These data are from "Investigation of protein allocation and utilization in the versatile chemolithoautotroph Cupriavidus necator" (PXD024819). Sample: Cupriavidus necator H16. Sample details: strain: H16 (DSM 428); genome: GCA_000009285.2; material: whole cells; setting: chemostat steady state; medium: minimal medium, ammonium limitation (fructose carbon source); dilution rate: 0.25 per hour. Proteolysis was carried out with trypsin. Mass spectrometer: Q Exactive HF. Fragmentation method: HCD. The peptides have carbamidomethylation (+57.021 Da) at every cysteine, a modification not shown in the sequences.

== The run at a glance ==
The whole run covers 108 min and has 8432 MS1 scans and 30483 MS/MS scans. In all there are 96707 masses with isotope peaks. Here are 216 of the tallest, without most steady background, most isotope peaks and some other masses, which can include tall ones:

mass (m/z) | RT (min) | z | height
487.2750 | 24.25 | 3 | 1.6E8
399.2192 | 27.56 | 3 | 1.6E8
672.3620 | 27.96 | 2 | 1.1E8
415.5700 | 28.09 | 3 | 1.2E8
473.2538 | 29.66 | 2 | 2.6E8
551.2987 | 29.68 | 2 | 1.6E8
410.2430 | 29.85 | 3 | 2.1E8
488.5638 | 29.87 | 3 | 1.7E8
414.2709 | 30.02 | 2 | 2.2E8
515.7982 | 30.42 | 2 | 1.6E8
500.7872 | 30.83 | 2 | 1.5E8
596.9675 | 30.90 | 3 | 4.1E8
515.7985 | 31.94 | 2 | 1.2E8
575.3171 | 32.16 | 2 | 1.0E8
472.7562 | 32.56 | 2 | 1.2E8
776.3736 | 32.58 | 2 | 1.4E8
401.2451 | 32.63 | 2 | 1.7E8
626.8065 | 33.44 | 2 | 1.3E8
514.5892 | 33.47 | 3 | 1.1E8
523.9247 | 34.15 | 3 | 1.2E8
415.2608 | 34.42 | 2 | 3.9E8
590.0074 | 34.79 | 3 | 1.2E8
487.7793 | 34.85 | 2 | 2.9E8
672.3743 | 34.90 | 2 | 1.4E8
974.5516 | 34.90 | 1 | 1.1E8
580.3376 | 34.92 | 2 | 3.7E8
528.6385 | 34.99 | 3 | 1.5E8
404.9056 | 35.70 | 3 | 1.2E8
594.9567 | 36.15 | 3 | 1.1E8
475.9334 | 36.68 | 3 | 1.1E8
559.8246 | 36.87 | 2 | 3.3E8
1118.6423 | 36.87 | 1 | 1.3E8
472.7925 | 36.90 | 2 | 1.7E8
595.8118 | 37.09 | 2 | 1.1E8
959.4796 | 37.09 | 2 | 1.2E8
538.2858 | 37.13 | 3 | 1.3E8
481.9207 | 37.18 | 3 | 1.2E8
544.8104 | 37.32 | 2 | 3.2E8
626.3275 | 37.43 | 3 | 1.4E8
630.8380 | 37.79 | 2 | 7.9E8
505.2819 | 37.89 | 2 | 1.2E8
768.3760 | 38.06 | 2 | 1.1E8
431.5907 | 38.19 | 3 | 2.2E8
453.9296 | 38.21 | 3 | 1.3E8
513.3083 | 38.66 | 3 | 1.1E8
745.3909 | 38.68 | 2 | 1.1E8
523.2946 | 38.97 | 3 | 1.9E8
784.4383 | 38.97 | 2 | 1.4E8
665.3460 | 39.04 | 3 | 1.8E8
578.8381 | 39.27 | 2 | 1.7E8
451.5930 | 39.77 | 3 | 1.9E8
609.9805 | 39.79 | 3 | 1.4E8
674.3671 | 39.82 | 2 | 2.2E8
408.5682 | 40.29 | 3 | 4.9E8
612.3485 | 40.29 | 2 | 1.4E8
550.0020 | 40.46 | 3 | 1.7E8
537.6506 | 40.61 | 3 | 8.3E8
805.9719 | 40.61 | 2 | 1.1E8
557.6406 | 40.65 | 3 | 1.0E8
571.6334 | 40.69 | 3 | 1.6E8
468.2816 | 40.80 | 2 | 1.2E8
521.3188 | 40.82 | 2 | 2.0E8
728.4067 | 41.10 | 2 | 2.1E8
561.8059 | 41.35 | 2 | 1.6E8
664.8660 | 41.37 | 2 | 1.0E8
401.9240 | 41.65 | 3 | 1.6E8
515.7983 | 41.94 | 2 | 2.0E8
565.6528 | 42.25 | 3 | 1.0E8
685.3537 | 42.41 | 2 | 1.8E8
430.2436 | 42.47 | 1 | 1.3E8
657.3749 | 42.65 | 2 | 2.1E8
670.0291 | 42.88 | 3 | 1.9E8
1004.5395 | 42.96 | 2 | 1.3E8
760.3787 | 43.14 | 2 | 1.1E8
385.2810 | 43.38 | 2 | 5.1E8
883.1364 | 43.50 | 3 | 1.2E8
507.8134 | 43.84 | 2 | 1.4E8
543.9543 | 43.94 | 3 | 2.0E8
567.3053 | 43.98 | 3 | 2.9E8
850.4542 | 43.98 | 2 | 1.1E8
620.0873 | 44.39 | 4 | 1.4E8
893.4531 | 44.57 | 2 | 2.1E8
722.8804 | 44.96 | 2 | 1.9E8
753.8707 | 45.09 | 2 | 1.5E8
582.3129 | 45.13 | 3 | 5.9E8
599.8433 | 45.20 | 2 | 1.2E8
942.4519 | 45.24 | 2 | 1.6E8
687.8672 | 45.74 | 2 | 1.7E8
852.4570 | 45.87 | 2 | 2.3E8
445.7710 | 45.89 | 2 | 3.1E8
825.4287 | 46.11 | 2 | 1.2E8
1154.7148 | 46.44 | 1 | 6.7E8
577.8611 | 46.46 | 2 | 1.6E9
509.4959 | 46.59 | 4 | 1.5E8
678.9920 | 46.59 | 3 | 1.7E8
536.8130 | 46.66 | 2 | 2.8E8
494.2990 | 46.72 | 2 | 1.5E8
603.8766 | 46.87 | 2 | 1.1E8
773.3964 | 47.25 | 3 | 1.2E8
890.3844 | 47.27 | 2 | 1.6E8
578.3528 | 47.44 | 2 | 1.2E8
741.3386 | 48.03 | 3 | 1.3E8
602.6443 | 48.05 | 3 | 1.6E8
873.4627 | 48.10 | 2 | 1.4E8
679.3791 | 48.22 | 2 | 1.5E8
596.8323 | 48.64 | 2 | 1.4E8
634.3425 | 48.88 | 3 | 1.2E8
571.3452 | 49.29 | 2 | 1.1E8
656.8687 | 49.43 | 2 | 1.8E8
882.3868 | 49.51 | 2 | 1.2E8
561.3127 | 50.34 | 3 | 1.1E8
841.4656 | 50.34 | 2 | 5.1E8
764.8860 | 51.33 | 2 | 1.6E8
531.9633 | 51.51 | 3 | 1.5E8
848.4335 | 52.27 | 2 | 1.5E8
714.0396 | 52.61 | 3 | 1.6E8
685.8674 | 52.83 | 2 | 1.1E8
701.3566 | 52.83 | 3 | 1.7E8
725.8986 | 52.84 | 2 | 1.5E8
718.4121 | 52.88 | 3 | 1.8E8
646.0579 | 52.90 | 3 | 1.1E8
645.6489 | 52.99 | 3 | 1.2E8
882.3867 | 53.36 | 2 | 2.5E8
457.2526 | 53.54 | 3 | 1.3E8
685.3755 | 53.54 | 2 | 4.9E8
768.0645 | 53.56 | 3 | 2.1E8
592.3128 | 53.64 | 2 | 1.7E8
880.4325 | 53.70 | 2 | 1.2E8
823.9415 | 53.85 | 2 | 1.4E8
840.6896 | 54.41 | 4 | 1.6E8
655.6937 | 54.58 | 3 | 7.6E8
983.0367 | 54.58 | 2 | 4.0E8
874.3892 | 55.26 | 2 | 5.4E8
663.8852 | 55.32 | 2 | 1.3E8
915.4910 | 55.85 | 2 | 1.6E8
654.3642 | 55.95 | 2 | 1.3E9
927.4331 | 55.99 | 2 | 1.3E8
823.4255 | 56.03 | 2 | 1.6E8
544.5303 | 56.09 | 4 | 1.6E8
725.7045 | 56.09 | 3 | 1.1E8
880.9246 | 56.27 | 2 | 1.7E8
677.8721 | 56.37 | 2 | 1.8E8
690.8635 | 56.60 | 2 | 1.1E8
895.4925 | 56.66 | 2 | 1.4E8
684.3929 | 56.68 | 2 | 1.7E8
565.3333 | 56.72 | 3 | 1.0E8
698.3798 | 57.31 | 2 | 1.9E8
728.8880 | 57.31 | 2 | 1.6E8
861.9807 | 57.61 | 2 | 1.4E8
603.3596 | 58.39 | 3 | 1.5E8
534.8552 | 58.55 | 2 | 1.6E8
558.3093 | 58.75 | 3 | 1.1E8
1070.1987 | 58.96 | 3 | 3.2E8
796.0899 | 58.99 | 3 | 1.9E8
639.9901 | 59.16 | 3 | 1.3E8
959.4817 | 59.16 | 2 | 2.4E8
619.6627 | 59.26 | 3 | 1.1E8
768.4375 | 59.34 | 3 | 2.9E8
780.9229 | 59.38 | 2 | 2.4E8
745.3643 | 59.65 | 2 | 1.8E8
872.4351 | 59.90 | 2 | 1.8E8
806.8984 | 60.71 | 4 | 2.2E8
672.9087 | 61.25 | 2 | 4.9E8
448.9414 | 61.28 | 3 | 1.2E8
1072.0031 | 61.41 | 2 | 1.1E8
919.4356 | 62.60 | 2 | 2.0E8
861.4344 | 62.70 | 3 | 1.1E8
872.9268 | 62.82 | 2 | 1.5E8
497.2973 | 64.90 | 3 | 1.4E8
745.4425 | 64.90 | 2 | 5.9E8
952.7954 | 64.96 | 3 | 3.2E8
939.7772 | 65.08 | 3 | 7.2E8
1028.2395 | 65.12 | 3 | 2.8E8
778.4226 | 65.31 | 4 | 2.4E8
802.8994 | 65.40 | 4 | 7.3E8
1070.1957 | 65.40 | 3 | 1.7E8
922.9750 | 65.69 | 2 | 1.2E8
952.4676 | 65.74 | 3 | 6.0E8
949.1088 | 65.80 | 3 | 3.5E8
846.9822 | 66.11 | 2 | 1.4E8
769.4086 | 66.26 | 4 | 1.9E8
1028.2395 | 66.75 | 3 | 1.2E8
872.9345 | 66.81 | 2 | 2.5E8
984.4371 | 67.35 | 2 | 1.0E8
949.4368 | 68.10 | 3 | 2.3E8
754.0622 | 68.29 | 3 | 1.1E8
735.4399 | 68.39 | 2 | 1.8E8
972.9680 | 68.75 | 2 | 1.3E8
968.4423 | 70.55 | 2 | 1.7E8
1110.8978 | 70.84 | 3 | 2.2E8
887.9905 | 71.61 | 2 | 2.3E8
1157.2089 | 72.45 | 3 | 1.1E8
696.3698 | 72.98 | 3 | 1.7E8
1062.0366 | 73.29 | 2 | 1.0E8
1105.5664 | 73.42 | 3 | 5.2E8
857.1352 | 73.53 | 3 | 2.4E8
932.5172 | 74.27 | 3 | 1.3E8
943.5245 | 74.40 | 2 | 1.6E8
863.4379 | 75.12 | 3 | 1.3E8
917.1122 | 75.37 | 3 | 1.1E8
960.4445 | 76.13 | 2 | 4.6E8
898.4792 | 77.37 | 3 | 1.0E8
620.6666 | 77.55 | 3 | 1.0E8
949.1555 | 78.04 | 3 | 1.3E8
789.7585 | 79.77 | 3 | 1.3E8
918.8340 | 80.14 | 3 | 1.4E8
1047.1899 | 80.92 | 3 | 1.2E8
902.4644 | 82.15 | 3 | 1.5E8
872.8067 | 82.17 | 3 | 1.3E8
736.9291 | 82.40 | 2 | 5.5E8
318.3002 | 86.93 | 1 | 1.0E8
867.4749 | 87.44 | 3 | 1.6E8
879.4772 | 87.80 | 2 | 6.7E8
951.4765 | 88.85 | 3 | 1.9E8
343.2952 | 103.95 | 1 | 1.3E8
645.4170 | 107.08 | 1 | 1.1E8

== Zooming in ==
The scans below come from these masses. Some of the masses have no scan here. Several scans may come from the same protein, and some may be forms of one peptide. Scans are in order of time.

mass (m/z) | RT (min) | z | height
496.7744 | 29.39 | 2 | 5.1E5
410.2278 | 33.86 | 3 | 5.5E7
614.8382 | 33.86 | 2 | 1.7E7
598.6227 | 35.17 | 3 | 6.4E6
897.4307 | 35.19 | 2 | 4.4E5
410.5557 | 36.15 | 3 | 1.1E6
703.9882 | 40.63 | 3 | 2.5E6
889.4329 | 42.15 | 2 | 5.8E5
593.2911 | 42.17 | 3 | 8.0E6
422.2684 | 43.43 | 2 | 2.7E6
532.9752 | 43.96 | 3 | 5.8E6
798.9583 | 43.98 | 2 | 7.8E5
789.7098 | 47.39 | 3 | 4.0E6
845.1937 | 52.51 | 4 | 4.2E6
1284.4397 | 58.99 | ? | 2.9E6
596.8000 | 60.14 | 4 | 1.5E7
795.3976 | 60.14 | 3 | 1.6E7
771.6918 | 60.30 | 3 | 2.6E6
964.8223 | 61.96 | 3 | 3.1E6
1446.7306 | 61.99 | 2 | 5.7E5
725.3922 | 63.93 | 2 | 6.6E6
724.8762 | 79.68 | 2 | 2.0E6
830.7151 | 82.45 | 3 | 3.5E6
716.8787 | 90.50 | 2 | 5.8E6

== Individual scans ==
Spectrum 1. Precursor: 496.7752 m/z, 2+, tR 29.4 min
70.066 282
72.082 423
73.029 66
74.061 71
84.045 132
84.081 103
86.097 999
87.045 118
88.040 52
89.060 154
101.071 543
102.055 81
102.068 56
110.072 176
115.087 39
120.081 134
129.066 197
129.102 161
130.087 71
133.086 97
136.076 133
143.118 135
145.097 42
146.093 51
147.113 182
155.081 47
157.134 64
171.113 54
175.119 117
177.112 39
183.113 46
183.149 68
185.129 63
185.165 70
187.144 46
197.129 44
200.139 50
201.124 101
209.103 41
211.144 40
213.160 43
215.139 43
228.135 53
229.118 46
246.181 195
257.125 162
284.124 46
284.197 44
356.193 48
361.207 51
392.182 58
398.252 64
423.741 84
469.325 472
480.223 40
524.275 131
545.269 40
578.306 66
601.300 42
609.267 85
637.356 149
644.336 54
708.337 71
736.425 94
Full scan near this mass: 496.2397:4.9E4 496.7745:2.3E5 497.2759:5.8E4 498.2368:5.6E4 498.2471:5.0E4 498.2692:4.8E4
Fragment annotation:
ion	m/z
y1 +K	147.113
y2 +V	246.181
y3 +D	361.207
y4 +Y	524.275
y5 +I	637.356
y6 +V	736.425
b2 +GA	129.066
b3 +Q	257.125
b4 +V	356.193
y1-H2O	129.102
y1-NH3	130.087
y7-H2O²⁺	423.741
a2	101.071
internal VI-CO	185.165
internal QV-CO	200.139
internal VI	213.160
internal QV	228.135
internal IYD	392.182
V immonium	72.082
Q-NH3 immonium	84.045
K-NH3 immonium	84.081
L/I immonium	86.097
D immonium	88.040
Y immonium	136.076
Sequence: GAQVIYDVK, 99%
Source protein: Phosphomannomutase (manB2, Q0K7R0)

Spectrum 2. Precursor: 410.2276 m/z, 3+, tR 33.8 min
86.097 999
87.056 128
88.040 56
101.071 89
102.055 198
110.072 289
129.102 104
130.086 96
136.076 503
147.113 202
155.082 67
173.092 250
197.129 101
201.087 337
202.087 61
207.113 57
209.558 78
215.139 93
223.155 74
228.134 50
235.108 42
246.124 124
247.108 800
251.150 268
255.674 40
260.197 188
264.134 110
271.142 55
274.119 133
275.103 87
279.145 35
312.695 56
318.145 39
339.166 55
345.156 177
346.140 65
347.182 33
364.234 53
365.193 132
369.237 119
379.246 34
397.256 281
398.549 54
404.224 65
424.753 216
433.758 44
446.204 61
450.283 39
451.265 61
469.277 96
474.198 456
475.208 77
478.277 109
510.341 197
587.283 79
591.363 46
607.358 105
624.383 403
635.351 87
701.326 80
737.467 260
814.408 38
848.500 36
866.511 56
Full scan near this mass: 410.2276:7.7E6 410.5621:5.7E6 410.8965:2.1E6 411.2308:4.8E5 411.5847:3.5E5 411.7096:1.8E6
Fragment annotation:
ion	m/z
y1 +K	147.113
y2 +L	260.197
y3 +H	397.256
y4 +L	510.341
y4²⁺	255.674
y5 +N	624.383
y5²⁺	312.695
y6 +I	737.467
y6²⁺	369.237
y7 +E	866.511
y7²⁺	433.758
y8²⁺ +A	469.277
y1-H2O	129.102
y1-NH3	130.086
y3-H2O	379.246
y5-NH3	607.358
y7-H2O	848.500
y7-H2O²⁺	424.753
b2-H2O	274.119
b2-NH3	275.103
b3-H2O	345.156
b3-NH3	346.140
b4-H2O	474.198
b5-H2O	587.283
b6-H2O	701.326
b7-H2O	814.408
a1	101.071
a2	264.134
parent-H2O³⁺	404.224
internal AE-CO	173.092
internal AE	201.087
internal YA-CO	207.113
internal LH-CO	223.155
internal IN	228.134
internal YA	235.108
internal LH	251.150
internal LHL	364.234
internal NLH	365.193
internal INLH	478.277
L/I immonium	86.097
N immonium	87.056
E immonium	102.055
H immonium	110.072
Y immonium	136.076
Sequence: QYAEINLHLK, 99%
Source protein: Ribosome hibernation promoting factor (hpf, P28613)

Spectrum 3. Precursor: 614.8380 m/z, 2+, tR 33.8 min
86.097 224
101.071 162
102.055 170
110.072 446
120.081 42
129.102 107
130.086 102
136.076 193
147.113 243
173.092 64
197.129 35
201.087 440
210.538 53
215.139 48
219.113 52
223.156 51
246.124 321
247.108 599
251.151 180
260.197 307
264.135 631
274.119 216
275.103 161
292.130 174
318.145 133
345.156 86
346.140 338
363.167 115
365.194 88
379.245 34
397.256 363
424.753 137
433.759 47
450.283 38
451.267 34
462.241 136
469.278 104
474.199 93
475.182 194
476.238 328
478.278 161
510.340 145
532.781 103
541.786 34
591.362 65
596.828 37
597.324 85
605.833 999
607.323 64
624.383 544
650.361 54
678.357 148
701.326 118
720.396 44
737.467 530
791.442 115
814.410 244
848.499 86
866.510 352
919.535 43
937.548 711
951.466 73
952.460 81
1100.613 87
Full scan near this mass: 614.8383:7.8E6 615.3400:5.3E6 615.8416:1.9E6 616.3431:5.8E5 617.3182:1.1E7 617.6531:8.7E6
Same neutral mass as scan 2, in a different charge state and at about the same time. Shared peaks include that scan's y2, y3, y4, y5, y6, y7, y7²⁺ and y8²⁺.
Fragment annotation:
ion	m/z
y1 +K	147.113
y2 +L	260.197
y3 +H	397.256
y4 +L	510.340
y5 +N	624.383
y6 +I	737.467
y7 +E	866.510
y7²⁺	433.759
y8 +A	937.548
y8²⁺	469.278
y9 +Y	1100.613
b2 +QY	292.130
b3 +A	363.167
b9²⁺	541.786
y1-H2O	129.102
y1-NH3	130.086
y3-H2O	379.245
y7-H2O	848.499
y7-H2O²⁺	424.753
y8-H2O	919.535
b2-H2O	274.119
b2-NH3	275.103
b3-H2O	345.156
b3-NH3	346.140
b4-H2O	474.199
b4-NH3	475.182
b6-H2O	701.326
b7-H2O	814.410
b8-H2O	951.466
b8-NH3	952.460
b8-H2O²⁺	476.238
b9-H2O²⁺	532.781
a1	101.071
a2	264.135
parent-H2O²⁺	605.833
internal AE-CO	173.092
internal AE	201.087
internal LH-CO	223.156
internal LH	251.151
internal NLH	365.194
internal INLH	478.278
L/I immonium	86.097
E immonium	102.055
H immonium	110.072
Y immonium	136.076
Sequence: QYAEINLHLK, 99%
Source protein: Ribosome hibernation promoting factor (hpf, P28613)

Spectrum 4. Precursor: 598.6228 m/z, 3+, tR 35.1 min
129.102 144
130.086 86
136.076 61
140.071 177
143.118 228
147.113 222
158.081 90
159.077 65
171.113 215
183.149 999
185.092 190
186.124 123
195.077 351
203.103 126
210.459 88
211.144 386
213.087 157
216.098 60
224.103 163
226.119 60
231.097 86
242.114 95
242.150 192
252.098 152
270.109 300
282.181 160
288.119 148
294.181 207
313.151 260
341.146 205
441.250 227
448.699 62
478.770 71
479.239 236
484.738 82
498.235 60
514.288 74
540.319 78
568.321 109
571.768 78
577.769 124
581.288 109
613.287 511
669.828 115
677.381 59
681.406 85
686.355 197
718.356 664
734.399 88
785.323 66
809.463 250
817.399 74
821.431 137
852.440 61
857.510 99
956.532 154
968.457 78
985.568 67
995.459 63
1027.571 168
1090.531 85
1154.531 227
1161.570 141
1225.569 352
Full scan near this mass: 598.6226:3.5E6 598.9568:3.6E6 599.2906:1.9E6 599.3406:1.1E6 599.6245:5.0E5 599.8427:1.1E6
Fragment annotation:
ion	m/z
y1 +K	147.113
y2 +F	294.181
y3 +F	441.250
y4 +V	540.319
y5 +H	677.381
y6 +G	734.399
y7 +S	821.431
y8²⁺ +M(+15.99)	484.738
y10 +GE	1154.531
y10²⁺	577.769
y11 +A	1225.569
y11²⁺	613.287
y12²⁺ +I	669.828
y13²⁺ +P	718.356
b2 +ET	231.097
b3 +G	288.119
y1-H2O	129.102
y1-NH3	130.086
y10-CH4SO	1090.531
y11-CH4SO	1161.570
y11-CH4SO²⁺	581.288
y13-CH4SO²⁺	686.355
b2-H2O	213.087
b3-H2O	270.109
b4-H2O	341.146
a2	203.103
internal GAP	226.119
internal API	282.181
Sequence: ETGAPIAGEM(+15.99)SGHVFFK, 99%
Source protein: Phosphomannomutase (manB2, Q0K7R0)
Likely co-fragmented peptide: AVAFGALGGLHGK, 2+, precursor 599.34. Ions: b2 171.113, b3 242.150, y6 568.321, y7 681.406, y9 809.463, y10 956.532, y11 1027.571

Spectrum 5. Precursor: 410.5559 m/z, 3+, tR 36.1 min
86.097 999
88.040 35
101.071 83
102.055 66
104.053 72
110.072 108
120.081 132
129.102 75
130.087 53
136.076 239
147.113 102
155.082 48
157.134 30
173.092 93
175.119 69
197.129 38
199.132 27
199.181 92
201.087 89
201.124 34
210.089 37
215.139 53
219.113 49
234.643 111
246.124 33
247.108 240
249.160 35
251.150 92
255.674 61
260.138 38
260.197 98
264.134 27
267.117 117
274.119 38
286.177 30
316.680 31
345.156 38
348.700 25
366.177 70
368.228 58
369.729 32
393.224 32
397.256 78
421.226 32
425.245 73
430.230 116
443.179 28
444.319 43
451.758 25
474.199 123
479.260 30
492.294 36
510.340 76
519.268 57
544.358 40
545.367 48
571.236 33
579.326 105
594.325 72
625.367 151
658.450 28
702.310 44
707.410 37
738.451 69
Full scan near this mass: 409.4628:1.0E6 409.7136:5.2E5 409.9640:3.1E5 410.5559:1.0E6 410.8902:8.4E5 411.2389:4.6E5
Against scan 3, the neutral mass is about 0.98 Da heavier. Shared peaks include scan 3's y1, y2, y3 and y4. Shifted by that mass: that scan's y5 to 625.367, y6 to 738.451.
Fragment annotation:
ion	m/z
y1 +K	147.113
y2 +L	260.197
y3 +H	397.256
y3²⁺	199.132
y4 +L	510.340
y4²⁺	255.674
y5 +N(+0.98)	625.367
y6 +I	738.451
y6²⁺	369.729
y1-H2O	129.102
y1-NH3	130.087
y7-H2O²⁺	425.245
b2-H2O	274.119
b3-H2O	345.156
b4-H2O	474.199
b6-H2O	702.310
a1	101.071
a2	264.134
internal AE-CO	173.092
internal AE	201.087
internal LH	251.150
internal N(+0.98)LH	366.177
internal IN(+0.98)LH	479.260
L/I immonium	86.097
E immonium	102.055
H immonium	110.072
Y immonium	136.076
Sequence: QYAEIN(+0.98)LHLK, 99%
Source protein: Ribosome hibernation promoting factor (hpf, P28613)

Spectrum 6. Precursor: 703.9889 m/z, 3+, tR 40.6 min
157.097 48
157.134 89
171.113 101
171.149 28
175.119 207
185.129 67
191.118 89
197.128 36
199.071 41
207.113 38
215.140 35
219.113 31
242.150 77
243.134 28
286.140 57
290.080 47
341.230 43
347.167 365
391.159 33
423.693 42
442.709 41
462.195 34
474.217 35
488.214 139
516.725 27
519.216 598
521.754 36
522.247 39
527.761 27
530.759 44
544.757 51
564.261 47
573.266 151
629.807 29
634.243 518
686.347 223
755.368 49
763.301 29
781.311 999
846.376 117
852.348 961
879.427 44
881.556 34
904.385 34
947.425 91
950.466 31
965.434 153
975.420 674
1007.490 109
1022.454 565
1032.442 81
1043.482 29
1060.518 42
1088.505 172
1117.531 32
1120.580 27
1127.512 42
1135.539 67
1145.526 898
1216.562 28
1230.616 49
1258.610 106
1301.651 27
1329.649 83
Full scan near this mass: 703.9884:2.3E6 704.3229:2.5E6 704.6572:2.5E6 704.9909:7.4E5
Fragment annotation:
ion	m/z
y1 +R	175.119
y3 +GD	347.167
y4 +D	462.195
y5 +G	519.216
y6 +D	634.243
y7 +F	781.311
y7²⁺	391.159
y8 +A	852.348
y9 +L	965.434
y10 +G	1022.454
y11 +L	1135.539
b2 +AL	185.129
b3 +R	341.230
b6 +ETD	686.347
b7 +C	846.376
b7²⁺	423.693
b8 +E	975.420
b8²⁺	488.214
b9 +L	1088.505
b9²⁺	544.757
b10 +G	1145.526
b10²⁺	573.266
b11 +L	1258.610
b11²⁺	629.807
b12 +A	1329.649
y7-H2O	763.301
y9-H2O	947.425
y9-H2O²⁺	474.217
y11-H2O	1117.531
b10-H2O	1127.512
b10-H2O²⁺	564.261
a2	157.134
a11	1230.616
a12	1301.651
internal LG	171.113
internal AF-CO	191.118
internal EL-CO	215.140
internal AF	219.113
internal GLA	242.150
internal EL	243.134
internal CE	290.080
Sequence: ALRETDCELGLAFDGDGDR, 99%
Source protein: Phosphomannomutase (manB2, Q0K7R0)
Likely co-fragmented peptide: GVEIGAGFDSVAQR, 2+, precursor 703.36. Ions: b2 157.097, b3 286.140, y8 879.427, y9 950.466, y10 1007.490, y11 1120.580

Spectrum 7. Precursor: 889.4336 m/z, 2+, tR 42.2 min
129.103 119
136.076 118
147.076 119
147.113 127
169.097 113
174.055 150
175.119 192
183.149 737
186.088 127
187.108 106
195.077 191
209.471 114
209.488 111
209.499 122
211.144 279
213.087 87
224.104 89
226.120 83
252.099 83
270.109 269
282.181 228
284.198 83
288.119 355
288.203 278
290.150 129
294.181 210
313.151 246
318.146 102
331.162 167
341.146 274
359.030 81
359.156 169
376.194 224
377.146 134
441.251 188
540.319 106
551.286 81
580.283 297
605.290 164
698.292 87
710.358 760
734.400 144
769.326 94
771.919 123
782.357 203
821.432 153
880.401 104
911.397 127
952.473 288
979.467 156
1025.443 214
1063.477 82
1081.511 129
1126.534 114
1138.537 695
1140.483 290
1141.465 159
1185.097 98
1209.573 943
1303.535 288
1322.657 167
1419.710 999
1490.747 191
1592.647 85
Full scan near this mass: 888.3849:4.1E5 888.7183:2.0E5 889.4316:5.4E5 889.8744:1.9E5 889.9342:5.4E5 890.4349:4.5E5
Compared with scan 4, this peptide measures about 15.99 Da lighter. Recurring here: that scan's b3, y1, y2, y3, y4, y6 and y7. Shifted by that mass, divided by the ion's charge: that scan's y10 to 1138.537, y11 to 1209.573, y11²⁺ to 605.290, y13²⁺ to 710.358.
Fragment annotation:
ion	m/z
y1 +K	147.113
y2 +F	294.181
y3 +F	441.251
y4 +V	540.319
y6 +GH	734.400
y7 +S	821.432
y8 +M	952.473
y9 +E	1081.511
y10 +G	1138.537
y11 +A	1209.573
y11²⁺	605.290
y12 +I	1322.657
y13 +P	1419.710
y13²⁺	710.358
y14 +A	1490.747
b3 +ETG	288.119
b4 +A	359.156
y1-H2O	129.103
b2-H2O	213.087
b3-H2O	270.109
b4-H2O	341.146
b6-H2O	551.286
a4	331.162
internal AP	169.097
internal PI-CO	183.149
internal PI	211.144
internal GAP	226.120
internal API	282.181
Sequence: ETGAPIAGEMSGHVFFK, 99%
Source protein: Phosphomannomutase (manB2, Q0K7R0)

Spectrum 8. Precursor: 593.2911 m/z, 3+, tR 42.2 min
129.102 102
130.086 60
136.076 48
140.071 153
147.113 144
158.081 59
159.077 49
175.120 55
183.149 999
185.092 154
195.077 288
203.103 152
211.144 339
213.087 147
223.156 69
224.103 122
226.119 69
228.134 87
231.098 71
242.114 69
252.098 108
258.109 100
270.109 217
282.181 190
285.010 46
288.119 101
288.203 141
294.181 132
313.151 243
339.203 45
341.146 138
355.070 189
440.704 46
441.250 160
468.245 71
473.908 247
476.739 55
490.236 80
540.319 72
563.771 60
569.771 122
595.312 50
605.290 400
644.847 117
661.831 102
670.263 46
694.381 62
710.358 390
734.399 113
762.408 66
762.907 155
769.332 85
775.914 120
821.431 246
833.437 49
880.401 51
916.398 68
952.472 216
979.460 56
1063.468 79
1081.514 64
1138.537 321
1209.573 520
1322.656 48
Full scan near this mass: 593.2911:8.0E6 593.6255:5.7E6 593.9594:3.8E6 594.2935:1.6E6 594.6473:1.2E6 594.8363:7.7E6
The same neutral mass as scan 7, in a different charge state and at about the same time. Recurring here: that scan's y7, y8, y9, y10, y11, y11²⁺, y12 and y13²⁺.
Fragment annotation:
ion	m/z
y1 +K	147.113
y2 +F	294.181
y3 +F	441.250
y4 +V	540.319
y6 +GH	734.399
y7 +S	821.431
y8 +M	952.472
y8²⁺	476.739
y9 +E	1081.514
y10 +G	1138.537
y10²⁺	569.771
y11 +A	1209.573
y11²⁺	605.290
y12 +I	1322.656
y12²⁺	661.831
y13²⁺ +P	710.358
b2 +ET	231.098
b3 +G	288.119
y1-H2O	129.102
y1-NH3	130.086
b2-H2O	213.087
b3-H2O	270.109
b4-H2O	341.146
a2	203.103
internal TG	159.077
internal PI-CO	183.149
internal PI	211.144
internal GAP	226.119
internal AGE	258.109
internal API	282.181
internal GAPI	339.203
internal PIAGE	468.245
Sequence: ETGAPIAGEMSGHVFFK, 99%
Source protein: Phosphomannomutase (manB2, Q0K7R0)

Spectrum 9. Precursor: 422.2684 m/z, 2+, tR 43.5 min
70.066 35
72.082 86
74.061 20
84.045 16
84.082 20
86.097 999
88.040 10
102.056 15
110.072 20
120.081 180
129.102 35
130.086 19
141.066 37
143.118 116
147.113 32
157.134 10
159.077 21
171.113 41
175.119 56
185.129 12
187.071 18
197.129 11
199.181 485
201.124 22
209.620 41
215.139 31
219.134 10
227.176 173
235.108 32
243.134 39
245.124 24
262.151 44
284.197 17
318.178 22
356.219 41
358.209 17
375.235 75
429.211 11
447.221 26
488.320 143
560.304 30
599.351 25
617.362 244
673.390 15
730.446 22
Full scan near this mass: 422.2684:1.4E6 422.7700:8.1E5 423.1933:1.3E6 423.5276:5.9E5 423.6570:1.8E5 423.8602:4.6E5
Fragment annotation:
ion	m/z
y1 +R	175.119
y2 +S	262.151
y3 +L	375.235
y4 +I	488.320
y5 +E	617.362
y6 +L	730.446
b2 +LL	227.176
b3 +E	356.219
y2-NH3	245.124
y3-NH3	358.209
y5-H2O	599.351
a2	199.181
internal LS	201.124
internal LE-CO	215.139
internal LE	243.134
E-H2O immonium	84.045
L/I immonium	86.097
E immonium	102.056
Sequence: LLEILSR, 99%
Source protein: Phosphomannomutase (manB2, Q0K7R0)

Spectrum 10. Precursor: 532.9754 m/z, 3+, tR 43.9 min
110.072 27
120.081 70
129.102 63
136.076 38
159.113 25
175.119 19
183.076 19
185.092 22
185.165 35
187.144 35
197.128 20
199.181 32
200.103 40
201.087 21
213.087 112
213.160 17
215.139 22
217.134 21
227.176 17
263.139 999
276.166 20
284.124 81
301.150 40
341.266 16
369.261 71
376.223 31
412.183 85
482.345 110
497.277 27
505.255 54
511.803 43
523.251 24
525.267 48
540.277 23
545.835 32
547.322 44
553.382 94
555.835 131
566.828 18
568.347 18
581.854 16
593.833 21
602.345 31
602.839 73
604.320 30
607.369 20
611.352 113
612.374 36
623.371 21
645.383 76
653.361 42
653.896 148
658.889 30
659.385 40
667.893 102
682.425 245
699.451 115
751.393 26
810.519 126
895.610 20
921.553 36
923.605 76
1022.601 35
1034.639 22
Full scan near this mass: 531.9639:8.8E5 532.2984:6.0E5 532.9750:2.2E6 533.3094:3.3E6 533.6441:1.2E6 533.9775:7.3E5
Fragment annotation:
ion	m/z
y2 +PF	263.139
y3 +L	376.223
b3 +RVI	369.261
b4 +L	482.345
b5 +A	553.382
b6 +E	682.425
b7 +K	810.519
b9 +PD	1022.601
b9²⁺	511.803
b10²⁺ +A	547.322
b11²⁺ +Q	611.352
b12²⁺ +L	667.893
b2-NH3²⁺	120.081
b11-H2O²⁺	602.345
b11-NH3²⁺	602.839
b12-H2O²⁺	658.889
b12-NH3²⁺	659.385
a3	341.266
internal AE-H2O	183.076
internal PD-CO	185.092
internal VI-CO	185.165
internal IL-CO	199.181
internal AQ	200.103
internal AE	201.087
internal PD	213.087
internal VI	213.160
internal IL	227.176
internal PDA	284.124
internal PDAQ	412.183
internal PDAQL	525.267
Sequence: RVILAEKPDAQLPF, 99%
Source protein: Phosphomannomutase (manB2, Q0K7R0)

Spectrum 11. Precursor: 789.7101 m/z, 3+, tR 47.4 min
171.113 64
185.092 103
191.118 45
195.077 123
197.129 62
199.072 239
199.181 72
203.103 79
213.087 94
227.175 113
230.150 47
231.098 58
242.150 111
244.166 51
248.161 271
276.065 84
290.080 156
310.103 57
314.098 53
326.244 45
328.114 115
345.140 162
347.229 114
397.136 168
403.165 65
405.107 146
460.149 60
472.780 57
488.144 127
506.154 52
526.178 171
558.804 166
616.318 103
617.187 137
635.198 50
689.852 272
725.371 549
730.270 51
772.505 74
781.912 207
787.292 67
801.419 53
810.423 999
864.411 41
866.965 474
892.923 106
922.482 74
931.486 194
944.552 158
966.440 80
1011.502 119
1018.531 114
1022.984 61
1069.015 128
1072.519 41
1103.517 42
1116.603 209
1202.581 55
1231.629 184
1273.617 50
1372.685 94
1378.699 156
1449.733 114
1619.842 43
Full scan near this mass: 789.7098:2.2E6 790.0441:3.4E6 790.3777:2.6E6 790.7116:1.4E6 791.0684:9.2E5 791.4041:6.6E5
Fragment annotation:
ion	m/z
y2 +TK	248.161
y3 +V	347.229
y7	772.505
y9 +GD	944.552
y9²⁺	472.780
y11 +GD	1116.603
y11²⁺	558.804
y12 +D	1231.629
y12²⁺	616.318
y13 +F	1378.699
y13²⁺	689.852
y14 +A	1449.733
y14²⁺	725.371
y15²⁺ +L	781.912
y16 +G	1619.842
y16²⁺	810.423
y17²⁺ +L	866.965
y18²⁺ +E	931.486
y19²⁺ +C	1011.502
y20²⁺ +D	1069.015
b2 +ET	231.098
b4 +DC	506.154
b5 +E	635.198
y2-H2O	230.150
y16-H2O²⁺	801.419
y18-H2O²⁺	922.482
b2-H2O	213.087
b3-H2O	328.114
b4-H2O	488.144
b5-H2O	617.187
b6-H2O	730.270
b7-H2O	787.292
a2	203.103
internal LG	171.113
internal GLA	242.150
internal DC	276.065
internal CE	290.080
internal CEL	403.165
internal DCE	405.107
Sequence: ETDCELGLAFDGDGDRLGVVTK, 99%
Source protein: Phosphomannomutase (manB2, Q0K7R0)

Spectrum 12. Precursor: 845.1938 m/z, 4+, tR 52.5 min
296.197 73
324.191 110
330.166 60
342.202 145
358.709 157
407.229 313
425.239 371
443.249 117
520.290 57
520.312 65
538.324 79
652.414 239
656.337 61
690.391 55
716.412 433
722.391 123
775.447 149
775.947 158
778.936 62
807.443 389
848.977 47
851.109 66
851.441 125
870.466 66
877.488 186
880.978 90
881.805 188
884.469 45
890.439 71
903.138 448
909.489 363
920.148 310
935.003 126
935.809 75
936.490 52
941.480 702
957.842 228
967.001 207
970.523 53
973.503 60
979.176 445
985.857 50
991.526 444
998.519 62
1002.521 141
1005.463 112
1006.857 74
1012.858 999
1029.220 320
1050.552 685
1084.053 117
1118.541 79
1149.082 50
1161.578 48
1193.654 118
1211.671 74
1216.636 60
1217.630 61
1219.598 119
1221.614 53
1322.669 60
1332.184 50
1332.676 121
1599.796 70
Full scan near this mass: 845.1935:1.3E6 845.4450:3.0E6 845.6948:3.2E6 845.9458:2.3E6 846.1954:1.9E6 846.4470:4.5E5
Fragment annotation:
ion	m/z
y4	520.290
y6 +PV	716.412
y6²⁺	358.709
y11	1216.636
y13²⁺ +AR	722.391
y14²⁺ +L	778.936
y15²⁺ +G	807.443
y16²⁺ +F	880.978
y17²⁺ +G	909.489
y18²⁺ +D	967.001
y19²⁺ +A	1002.521
y20²⁺ +Y	1084.053
y23³⁺ +RVE	851.109
y25³⁺ +GV	903.138
y26³⁺ +D	941.480
y27³⁺ +I	979.176
y28³⁺ +T	1012.858
y29³⁺ +I	1050.552
b3 +EVI	342.202
b4 +T	443.249
b11	1211.671
y6-CH4SO	652.414
y13-CH4SO²⁺	690.391
y15-CH4SO²⁺	775.447
y16-CH4SO²⁺	848.977
y17-CH4SO²⁺	877.488
y18-CH4SO²⁺	935.003
y19-CH4SO²⁺	970.523
b3-H2O	324.191
b4-H2O	425.239
b5-H2O	538.324
b11-H2O	1193.654
b15-H2O	1599.796
b23-H2O²⁺	1221.614
b25-H2O²⁺	1322.669
internal PVV	296.197
internal TID	330.166
y15-CH4SO²⁺ M+1	775.947
y23³⁺ M+1	851.441
y11 M+1	1217.630
Sequence: EVITIDGVRVEYADGFGLARPSNTTPVVVM(+15.99)R, 99%
Source protein: Phosphomannomutase (manB2, Q0K7R0)

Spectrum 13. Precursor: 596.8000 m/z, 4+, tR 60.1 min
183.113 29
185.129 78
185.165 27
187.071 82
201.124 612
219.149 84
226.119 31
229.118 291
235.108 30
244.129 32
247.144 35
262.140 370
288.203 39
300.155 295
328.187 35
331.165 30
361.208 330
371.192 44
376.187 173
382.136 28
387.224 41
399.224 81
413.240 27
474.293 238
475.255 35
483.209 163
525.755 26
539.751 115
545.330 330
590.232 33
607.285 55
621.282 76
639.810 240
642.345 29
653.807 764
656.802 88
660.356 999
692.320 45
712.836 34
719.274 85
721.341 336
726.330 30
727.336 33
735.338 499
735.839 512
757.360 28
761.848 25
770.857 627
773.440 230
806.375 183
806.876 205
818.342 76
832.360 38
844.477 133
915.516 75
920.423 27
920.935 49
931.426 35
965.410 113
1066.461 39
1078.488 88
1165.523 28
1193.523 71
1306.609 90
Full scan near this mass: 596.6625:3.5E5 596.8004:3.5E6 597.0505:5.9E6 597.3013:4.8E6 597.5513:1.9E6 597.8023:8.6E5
Fragment annotation:
ion	m/z
y2 +DK	262.140
y3 +V	361.208
y4 +L	474.293
y5 +A	545.330
y6 +D	660.356
y7 +I	773.440
y7²⁺	387.224
y8 +A	844.477
y9 +A	915.516
b2 +DI	229.118
b3 +F	376.187
b4 +V	475.255
b9	1078.488
b9²⁺	539.751
b10 +D	1193.523
b11 +L	1306.609
b11²⁺	653.807
b12²⁺ +Y	735.338
b13²⁺ +A	770.857
b14²⁺ +A	806.375
b16²⁺ +ID	920.423
y2-H2O	244.129
y6-H2O	642.345
b12-H2O²⁺	726.330
b13-H2O²⁺	761.848
a2	201.124
a10	1165.523
internal AI	185.129
internal DA	187.071
internal FV-CO	219.149
internal YA	235.108
internal FV	247.144
internal VEA	300.155
internal LVD	328.187
internal AAID	371.192
internal HED	382.136
internal DALV	399.224
internal IDAL	413.240
b12²⁺ M+1	735.839
b14²⁺ M+1	806.876
Sequence: DIFVEAHHEDLYAAIDALVDK, 99%
Source protein: Ribosome hibernation promoting factor (hpf, P28613)

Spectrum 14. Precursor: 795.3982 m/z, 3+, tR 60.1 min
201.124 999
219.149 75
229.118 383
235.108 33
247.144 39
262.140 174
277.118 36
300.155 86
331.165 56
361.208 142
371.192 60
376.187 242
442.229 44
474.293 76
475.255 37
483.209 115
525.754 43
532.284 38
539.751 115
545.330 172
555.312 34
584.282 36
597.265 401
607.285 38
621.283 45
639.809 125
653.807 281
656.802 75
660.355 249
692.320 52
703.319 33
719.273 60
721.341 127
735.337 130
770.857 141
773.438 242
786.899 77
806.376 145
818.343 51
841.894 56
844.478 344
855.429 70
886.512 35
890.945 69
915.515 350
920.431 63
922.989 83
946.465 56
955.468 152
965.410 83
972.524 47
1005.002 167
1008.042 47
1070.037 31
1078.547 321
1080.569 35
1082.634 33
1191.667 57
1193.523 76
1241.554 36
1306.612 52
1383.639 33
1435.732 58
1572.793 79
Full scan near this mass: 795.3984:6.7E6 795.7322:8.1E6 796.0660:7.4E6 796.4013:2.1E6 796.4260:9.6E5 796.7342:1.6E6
The same neutral mass as scan 13, at another charge and at about the same time. Recurring here: that scan's y2, y3, y4, y5, y6, y7, y8 and y9.
Fragment annotation:
ion	m/z
y2 +DK	262.140
y3 +V	361.208
y4 +L	474.293
y5 +A	545.330
y6 +D	660.355
y7 +I	773.438
y8 +A	844.478
y9 +A	915.515
y11 +LY	1191.667
y13 +ED	1435.732
y14 +H	1572.793
y14²⁺	786.899
y15²⁺ +H	855.429
y16²⁺ +A	890.945
y17²⁺ +E	955.468
y18²⁺ +V	1005.002
b2 +DI	229.118
b3 +F	376.187
b4 +V	475.255
b9²⁺	539.751
b10 +D	1193.523
b10²⁺	597.265
b11 +L	1306.612
b11²⁺	653.807
b12²⁺ +Y	735.337
b13²⁺ +A	770.857
b14²⁺ +A	806.376
b16²⁺ +ID	920.431
y17-H2O²⁺	946.465
a2	201.124
internal FV-CO	219.149
internal YA	235.108
internal FV	247.144
internal VEA	300.155
internal AAID	371.192
Sequence: DIFVEAHHEDLYAAIDALVDK, 99%
Source protein: Ribosome hibernation promoting factor (hpf, P28613)

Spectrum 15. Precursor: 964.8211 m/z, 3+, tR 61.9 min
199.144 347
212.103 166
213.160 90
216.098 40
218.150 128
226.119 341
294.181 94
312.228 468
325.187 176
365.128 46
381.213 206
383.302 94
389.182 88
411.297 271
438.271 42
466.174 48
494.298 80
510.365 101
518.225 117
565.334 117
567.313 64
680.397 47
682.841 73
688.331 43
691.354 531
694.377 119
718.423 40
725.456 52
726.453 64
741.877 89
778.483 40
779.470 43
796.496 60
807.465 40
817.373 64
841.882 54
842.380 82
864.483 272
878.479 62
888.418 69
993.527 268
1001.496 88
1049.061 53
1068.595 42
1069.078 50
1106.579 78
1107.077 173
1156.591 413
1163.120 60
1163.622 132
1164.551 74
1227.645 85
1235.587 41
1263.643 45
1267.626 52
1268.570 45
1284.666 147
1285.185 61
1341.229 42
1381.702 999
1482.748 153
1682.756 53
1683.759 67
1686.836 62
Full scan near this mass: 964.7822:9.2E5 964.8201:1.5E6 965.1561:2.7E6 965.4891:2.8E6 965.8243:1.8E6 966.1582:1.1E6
Fragment annotation:
ion	m/z
y2 +AK	218.150
y3 +Y	381.213
y4 +L	494.298
y5 +A	565.334
y6 +E	694.377
y7 +L	807.465
y8 +G	864.483
y9 +E	993.527
y10 +Y	1156.591
y12 +PQ	1381.702
y12²⁺	691.354
y13 +T	1482.748
y13²⁺	741.877
y15 +GF	1686.836
b2 +VV	199.144
b3 +L	312.228
b4 +V	411.297
b5 +V	510.365
b7 +NT	725.456
b8 +A	796.496
b12	1263.643
y11-NH3	1267.626
y12-NH3²⁺	682.841
b8-H2O	778.483
b8-NH3	779.470
a4	383.302
internal VL	213.160
internal NT	216.098
internal PQ	226.119
internal CGF	365.128
internal PQY	389.182
internal CGFT	466.174
internal PQYE	518.225
internal PQYEGL	688.331
Sequence: VVLVVNTASYCGFTPQYEGLEALYAK, 99%
Source protein: Glutathione peroxidase (H16_A0065, Q0KFK4)

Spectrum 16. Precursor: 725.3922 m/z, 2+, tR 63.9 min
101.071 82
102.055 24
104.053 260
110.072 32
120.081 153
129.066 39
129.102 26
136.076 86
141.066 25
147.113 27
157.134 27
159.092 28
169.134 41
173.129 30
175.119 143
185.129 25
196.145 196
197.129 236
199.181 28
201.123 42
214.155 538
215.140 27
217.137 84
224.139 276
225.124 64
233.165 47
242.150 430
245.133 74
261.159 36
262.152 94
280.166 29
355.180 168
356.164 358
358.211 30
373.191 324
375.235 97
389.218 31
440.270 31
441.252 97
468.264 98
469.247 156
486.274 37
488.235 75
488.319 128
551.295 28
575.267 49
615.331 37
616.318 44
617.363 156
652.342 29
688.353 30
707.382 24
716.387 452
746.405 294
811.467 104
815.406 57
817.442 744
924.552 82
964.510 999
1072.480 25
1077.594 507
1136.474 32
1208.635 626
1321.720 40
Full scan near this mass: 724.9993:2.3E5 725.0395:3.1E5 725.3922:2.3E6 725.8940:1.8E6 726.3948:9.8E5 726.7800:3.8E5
Fragment annotation:
ion	m/z
y1 +R	175.119
y2 +S	262.152
y3 +L	375.235
y4 +I	488.319
y5 +E	617.363
y6 +E	746.405
y7 +A	817.442
y8 +F	964.510
y9 +L	1077.594
y10 +M	1208.635
y11 +L	1321.720
b2 +QL	242.150
b3 +M	373.191
b4 +L	486.274
y3-NH3	358.211
b2-H2O	224.139
b2-NH3	225.124
b3-H2O	355.180
b3-NH3	356.164
b4-H2O	468.264
b4-NH3	469.247
b5-H2O	615.331
b5-NH3	616.318
b7-H2O	815.406
a1	101.071
a2	214.155
parent-H2O²⁺	716.387
internal LS-CO	173.129
internal LS	201.123
internal LM-CO	217.137
internal LF-CO	233.165
internal LM	245.133
internal LF	261.159
E immonium	102.055
M immonium	104.053
F immonium	120.081
Sequence: QLMLFAEEILSR, 99%
Source protein: Phosphomannomutase (manB2, Q0K7R0)

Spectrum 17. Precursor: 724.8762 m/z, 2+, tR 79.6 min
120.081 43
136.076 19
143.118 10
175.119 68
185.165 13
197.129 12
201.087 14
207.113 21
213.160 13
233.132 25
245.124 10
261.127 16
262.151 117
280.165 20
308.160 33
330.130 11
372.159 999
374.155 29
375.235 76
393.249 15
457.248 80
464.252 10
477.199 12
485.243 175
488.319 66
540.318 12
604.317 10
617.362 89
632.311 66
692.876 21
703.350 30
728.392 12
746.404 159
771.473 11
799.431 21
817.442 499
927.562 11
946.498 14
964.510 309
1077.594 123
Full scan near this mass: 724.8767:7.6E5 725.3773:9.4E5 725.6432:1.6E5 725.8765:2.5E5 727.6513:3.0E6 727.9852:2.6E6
Compared with scan 16, the neutral mass is about 1.03 Da lighter. Recurring here: scan 16's y2, y3, y4, y5, y6, y7, y8 and y9. Moved by the same mass: that scan's b3 to 372.159, b4 to 485.243.
Fragment annotation:
ion	m/z
y1 +R	175.119
y2 +S	262.151
y3 +L	375.235
y4 +I	488.319
y5 +E	617.362
y6 +E	746.404
y7 +A	817.442
y8 +F	964.510
y9 +L	1077.594
b3 +(-17.03)-QLM(+15.99)	372.159
b4 +L	485.243
b5 +F	632.311
b6 +A	703.350
y2-NH3	245.124
y6-H2O	728.392
y7-H2O	799.431
y8-H2O	946.498
b2-H2O	207.113
b3-CH4SO	308.160
a2	197.129
a4	457.248
a5	604.317
parent-CH4SO²⁺	692.876
internal AE	201.087
internal LM(+15.99)-CO	233.132
internal LM(+15.99)	261.127
internal AEE	330.130
internal FAEE	477.199
F immonium	120.081
Sequence: (-17.03)-QLM(+15.99)LFAEEILSR, 99%
Source protein: Phosphomannomutase (manB2, Q0K7R0)

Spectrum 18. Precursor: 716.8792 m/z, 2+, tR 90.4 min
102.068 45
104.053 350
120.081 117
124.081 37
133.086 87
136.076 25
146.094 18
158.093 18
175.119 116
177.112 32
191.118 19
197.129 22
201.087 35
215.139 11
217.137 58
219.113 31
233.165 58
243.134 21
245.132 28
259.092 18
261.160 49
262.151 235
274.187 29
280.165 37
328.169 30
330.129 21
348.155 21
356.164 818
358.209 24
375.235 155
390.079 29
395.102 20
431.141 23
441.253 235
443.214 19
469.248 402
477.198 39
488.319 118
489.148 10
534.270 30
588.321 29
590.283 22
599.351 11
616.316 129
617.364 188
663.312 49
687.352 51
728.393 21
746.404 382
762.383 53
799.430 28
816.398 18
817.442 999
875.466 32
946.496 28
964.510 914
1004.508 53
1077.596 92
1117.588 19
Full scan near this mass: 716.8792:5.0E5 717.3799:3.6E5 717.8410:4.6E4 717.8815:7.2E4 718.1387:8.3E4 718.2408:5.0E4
Compared with scan 17, the neutral mass is about 15.99 Da lighter. Shared peaks include that scan's y2, y3, y4, y5, y6, y7, y8 and y9. Moved by the same mass: scan 17's b3 to 356.164, b4 to 469.248, b5 to 616.316, b6 to 687.352.
Fragment annotation:
ion	m/z
y1 +R	175.119
y2 +S	262.151
y3 +L	375.235
y4 +I	488.319
y5 +E	617.364
y6 +E	746.404
y7 +A	817.442
y8 +F	964.510
y9 +L	1077.596
b3 +(-17.03)-QLM	356.164
b4 +L	469.248
b5 +F	616.316
b6 +A	687.352
b7 +E	816.398
y1-NH3	158.093
y3-NH3	358.209
y5-H2O	599.351
y6-H2O	728.393
y7-H2O	799.430
y8-H2O	946.496
a2	197.129
a3	328.169
a4	441.253
a5	588.321
internal FA-CO	191.118
internal AE	201.087
internal EI-CO	215.139
internal LM-CO	217.137
internal FA	219.113
internal LF-CO	233.165
internal EI	243.134
internal LM	245.132
internal EE	259.092
internal LF	261.160
internal AEE	330.129
internal FAE	348.155
internal AEEI	443.214
internal FAEE	477.198
M immonium	104.053
F immonium	120.081
Sequence: (-17.03)-QLMLFAEEILSR, 99%
Source protein: Phosphomannomutase (manB2, Q0K7R0)

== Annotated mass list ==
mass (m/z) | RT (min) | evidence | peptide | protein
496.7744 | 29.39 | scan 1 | GAQVIYDVK | manB2
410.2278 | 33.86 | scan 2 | QYAEINLHLK | hpf
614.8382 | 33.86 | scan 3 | QYAEINLHLK | hpf
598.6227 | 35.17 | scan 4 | ETGAPIAGEM(+15.99)SGHVFFK | manB2
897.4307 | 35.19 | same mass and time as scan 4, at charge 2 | ETGAPIAGEM(+15.99)SGHVFFK | manB2
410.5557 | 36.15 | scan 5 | QYAEIN(+0.98)LHLK | hpf
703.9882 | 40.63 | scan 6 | ALRETDCELGLAFDGDGDR | manB2
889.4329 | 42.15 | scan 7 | ETGAPIAGEMSGHVFFK | manB2
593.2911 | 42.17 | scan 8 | ETGAPIAGEMSGHVFFK | manB2
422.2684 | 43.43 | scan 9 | LLEILSR | manB2
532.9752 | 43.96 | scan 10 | RVILAEKPDAQLPF | manB2
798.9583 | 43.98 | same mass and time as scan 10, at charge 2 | RVILAEKPDAQLPF | manB2
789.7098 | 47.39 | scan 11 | ETDCELGLAFDGDGDRLGVVTK | manB2
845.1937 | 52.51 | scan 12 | EVITIDGVRVEYADGFGLARPSNTTPVVVM(+15.99)R | manB2
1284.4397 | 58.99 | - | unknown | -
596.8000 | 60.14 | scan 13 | DIFVEAHHEDLYAAIDALVDK | hpf
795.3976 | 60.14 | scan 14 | DIFVEAHHEDLYAAIDALVDK | hpf
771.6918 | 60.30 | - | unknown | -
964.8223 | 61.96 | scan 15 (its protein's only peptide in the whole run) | VVLVVNTASYCGFTPQYEGLEALYAK | Glutathione peroxidase (Q0KFK4) (rests on one peptide)
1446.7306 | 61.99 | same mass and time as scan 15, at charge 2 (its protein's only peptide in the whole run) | VVLVVNTASYCGFTPQYEGLEALYAK | Glutathione peroxidase (Q0KFK4) (rests on one peptide)
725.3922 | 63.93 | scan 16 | QLMLFAEEILSR | manB2
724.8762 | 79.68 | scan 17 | (-17.03)-QLM(+15.99)LFAEEILSR | manB2
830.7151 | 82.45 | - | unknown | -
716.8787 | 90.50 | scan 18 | (-17.03)-QLMLFAEEILSR | manB2

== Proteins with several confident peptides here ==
- Scans 1, 4, 6, 7, 8, 9, 10, 11, 12, 16, 17 and 18: 8 peptides of Phosphomannomutase (manB2, Q0K7R0). These scans cover residues 227-251, 261-272, 275-283, 315-331, 347-353, 400-430 and 448-461 of its 461 residues.
- Scans 2, 3, 5, 13 and 14: 2 peptides of Ribosome hibernation promoting factor (hpf, P28613). These scans cover residues 53-62 and 65-85 of its 116 residues.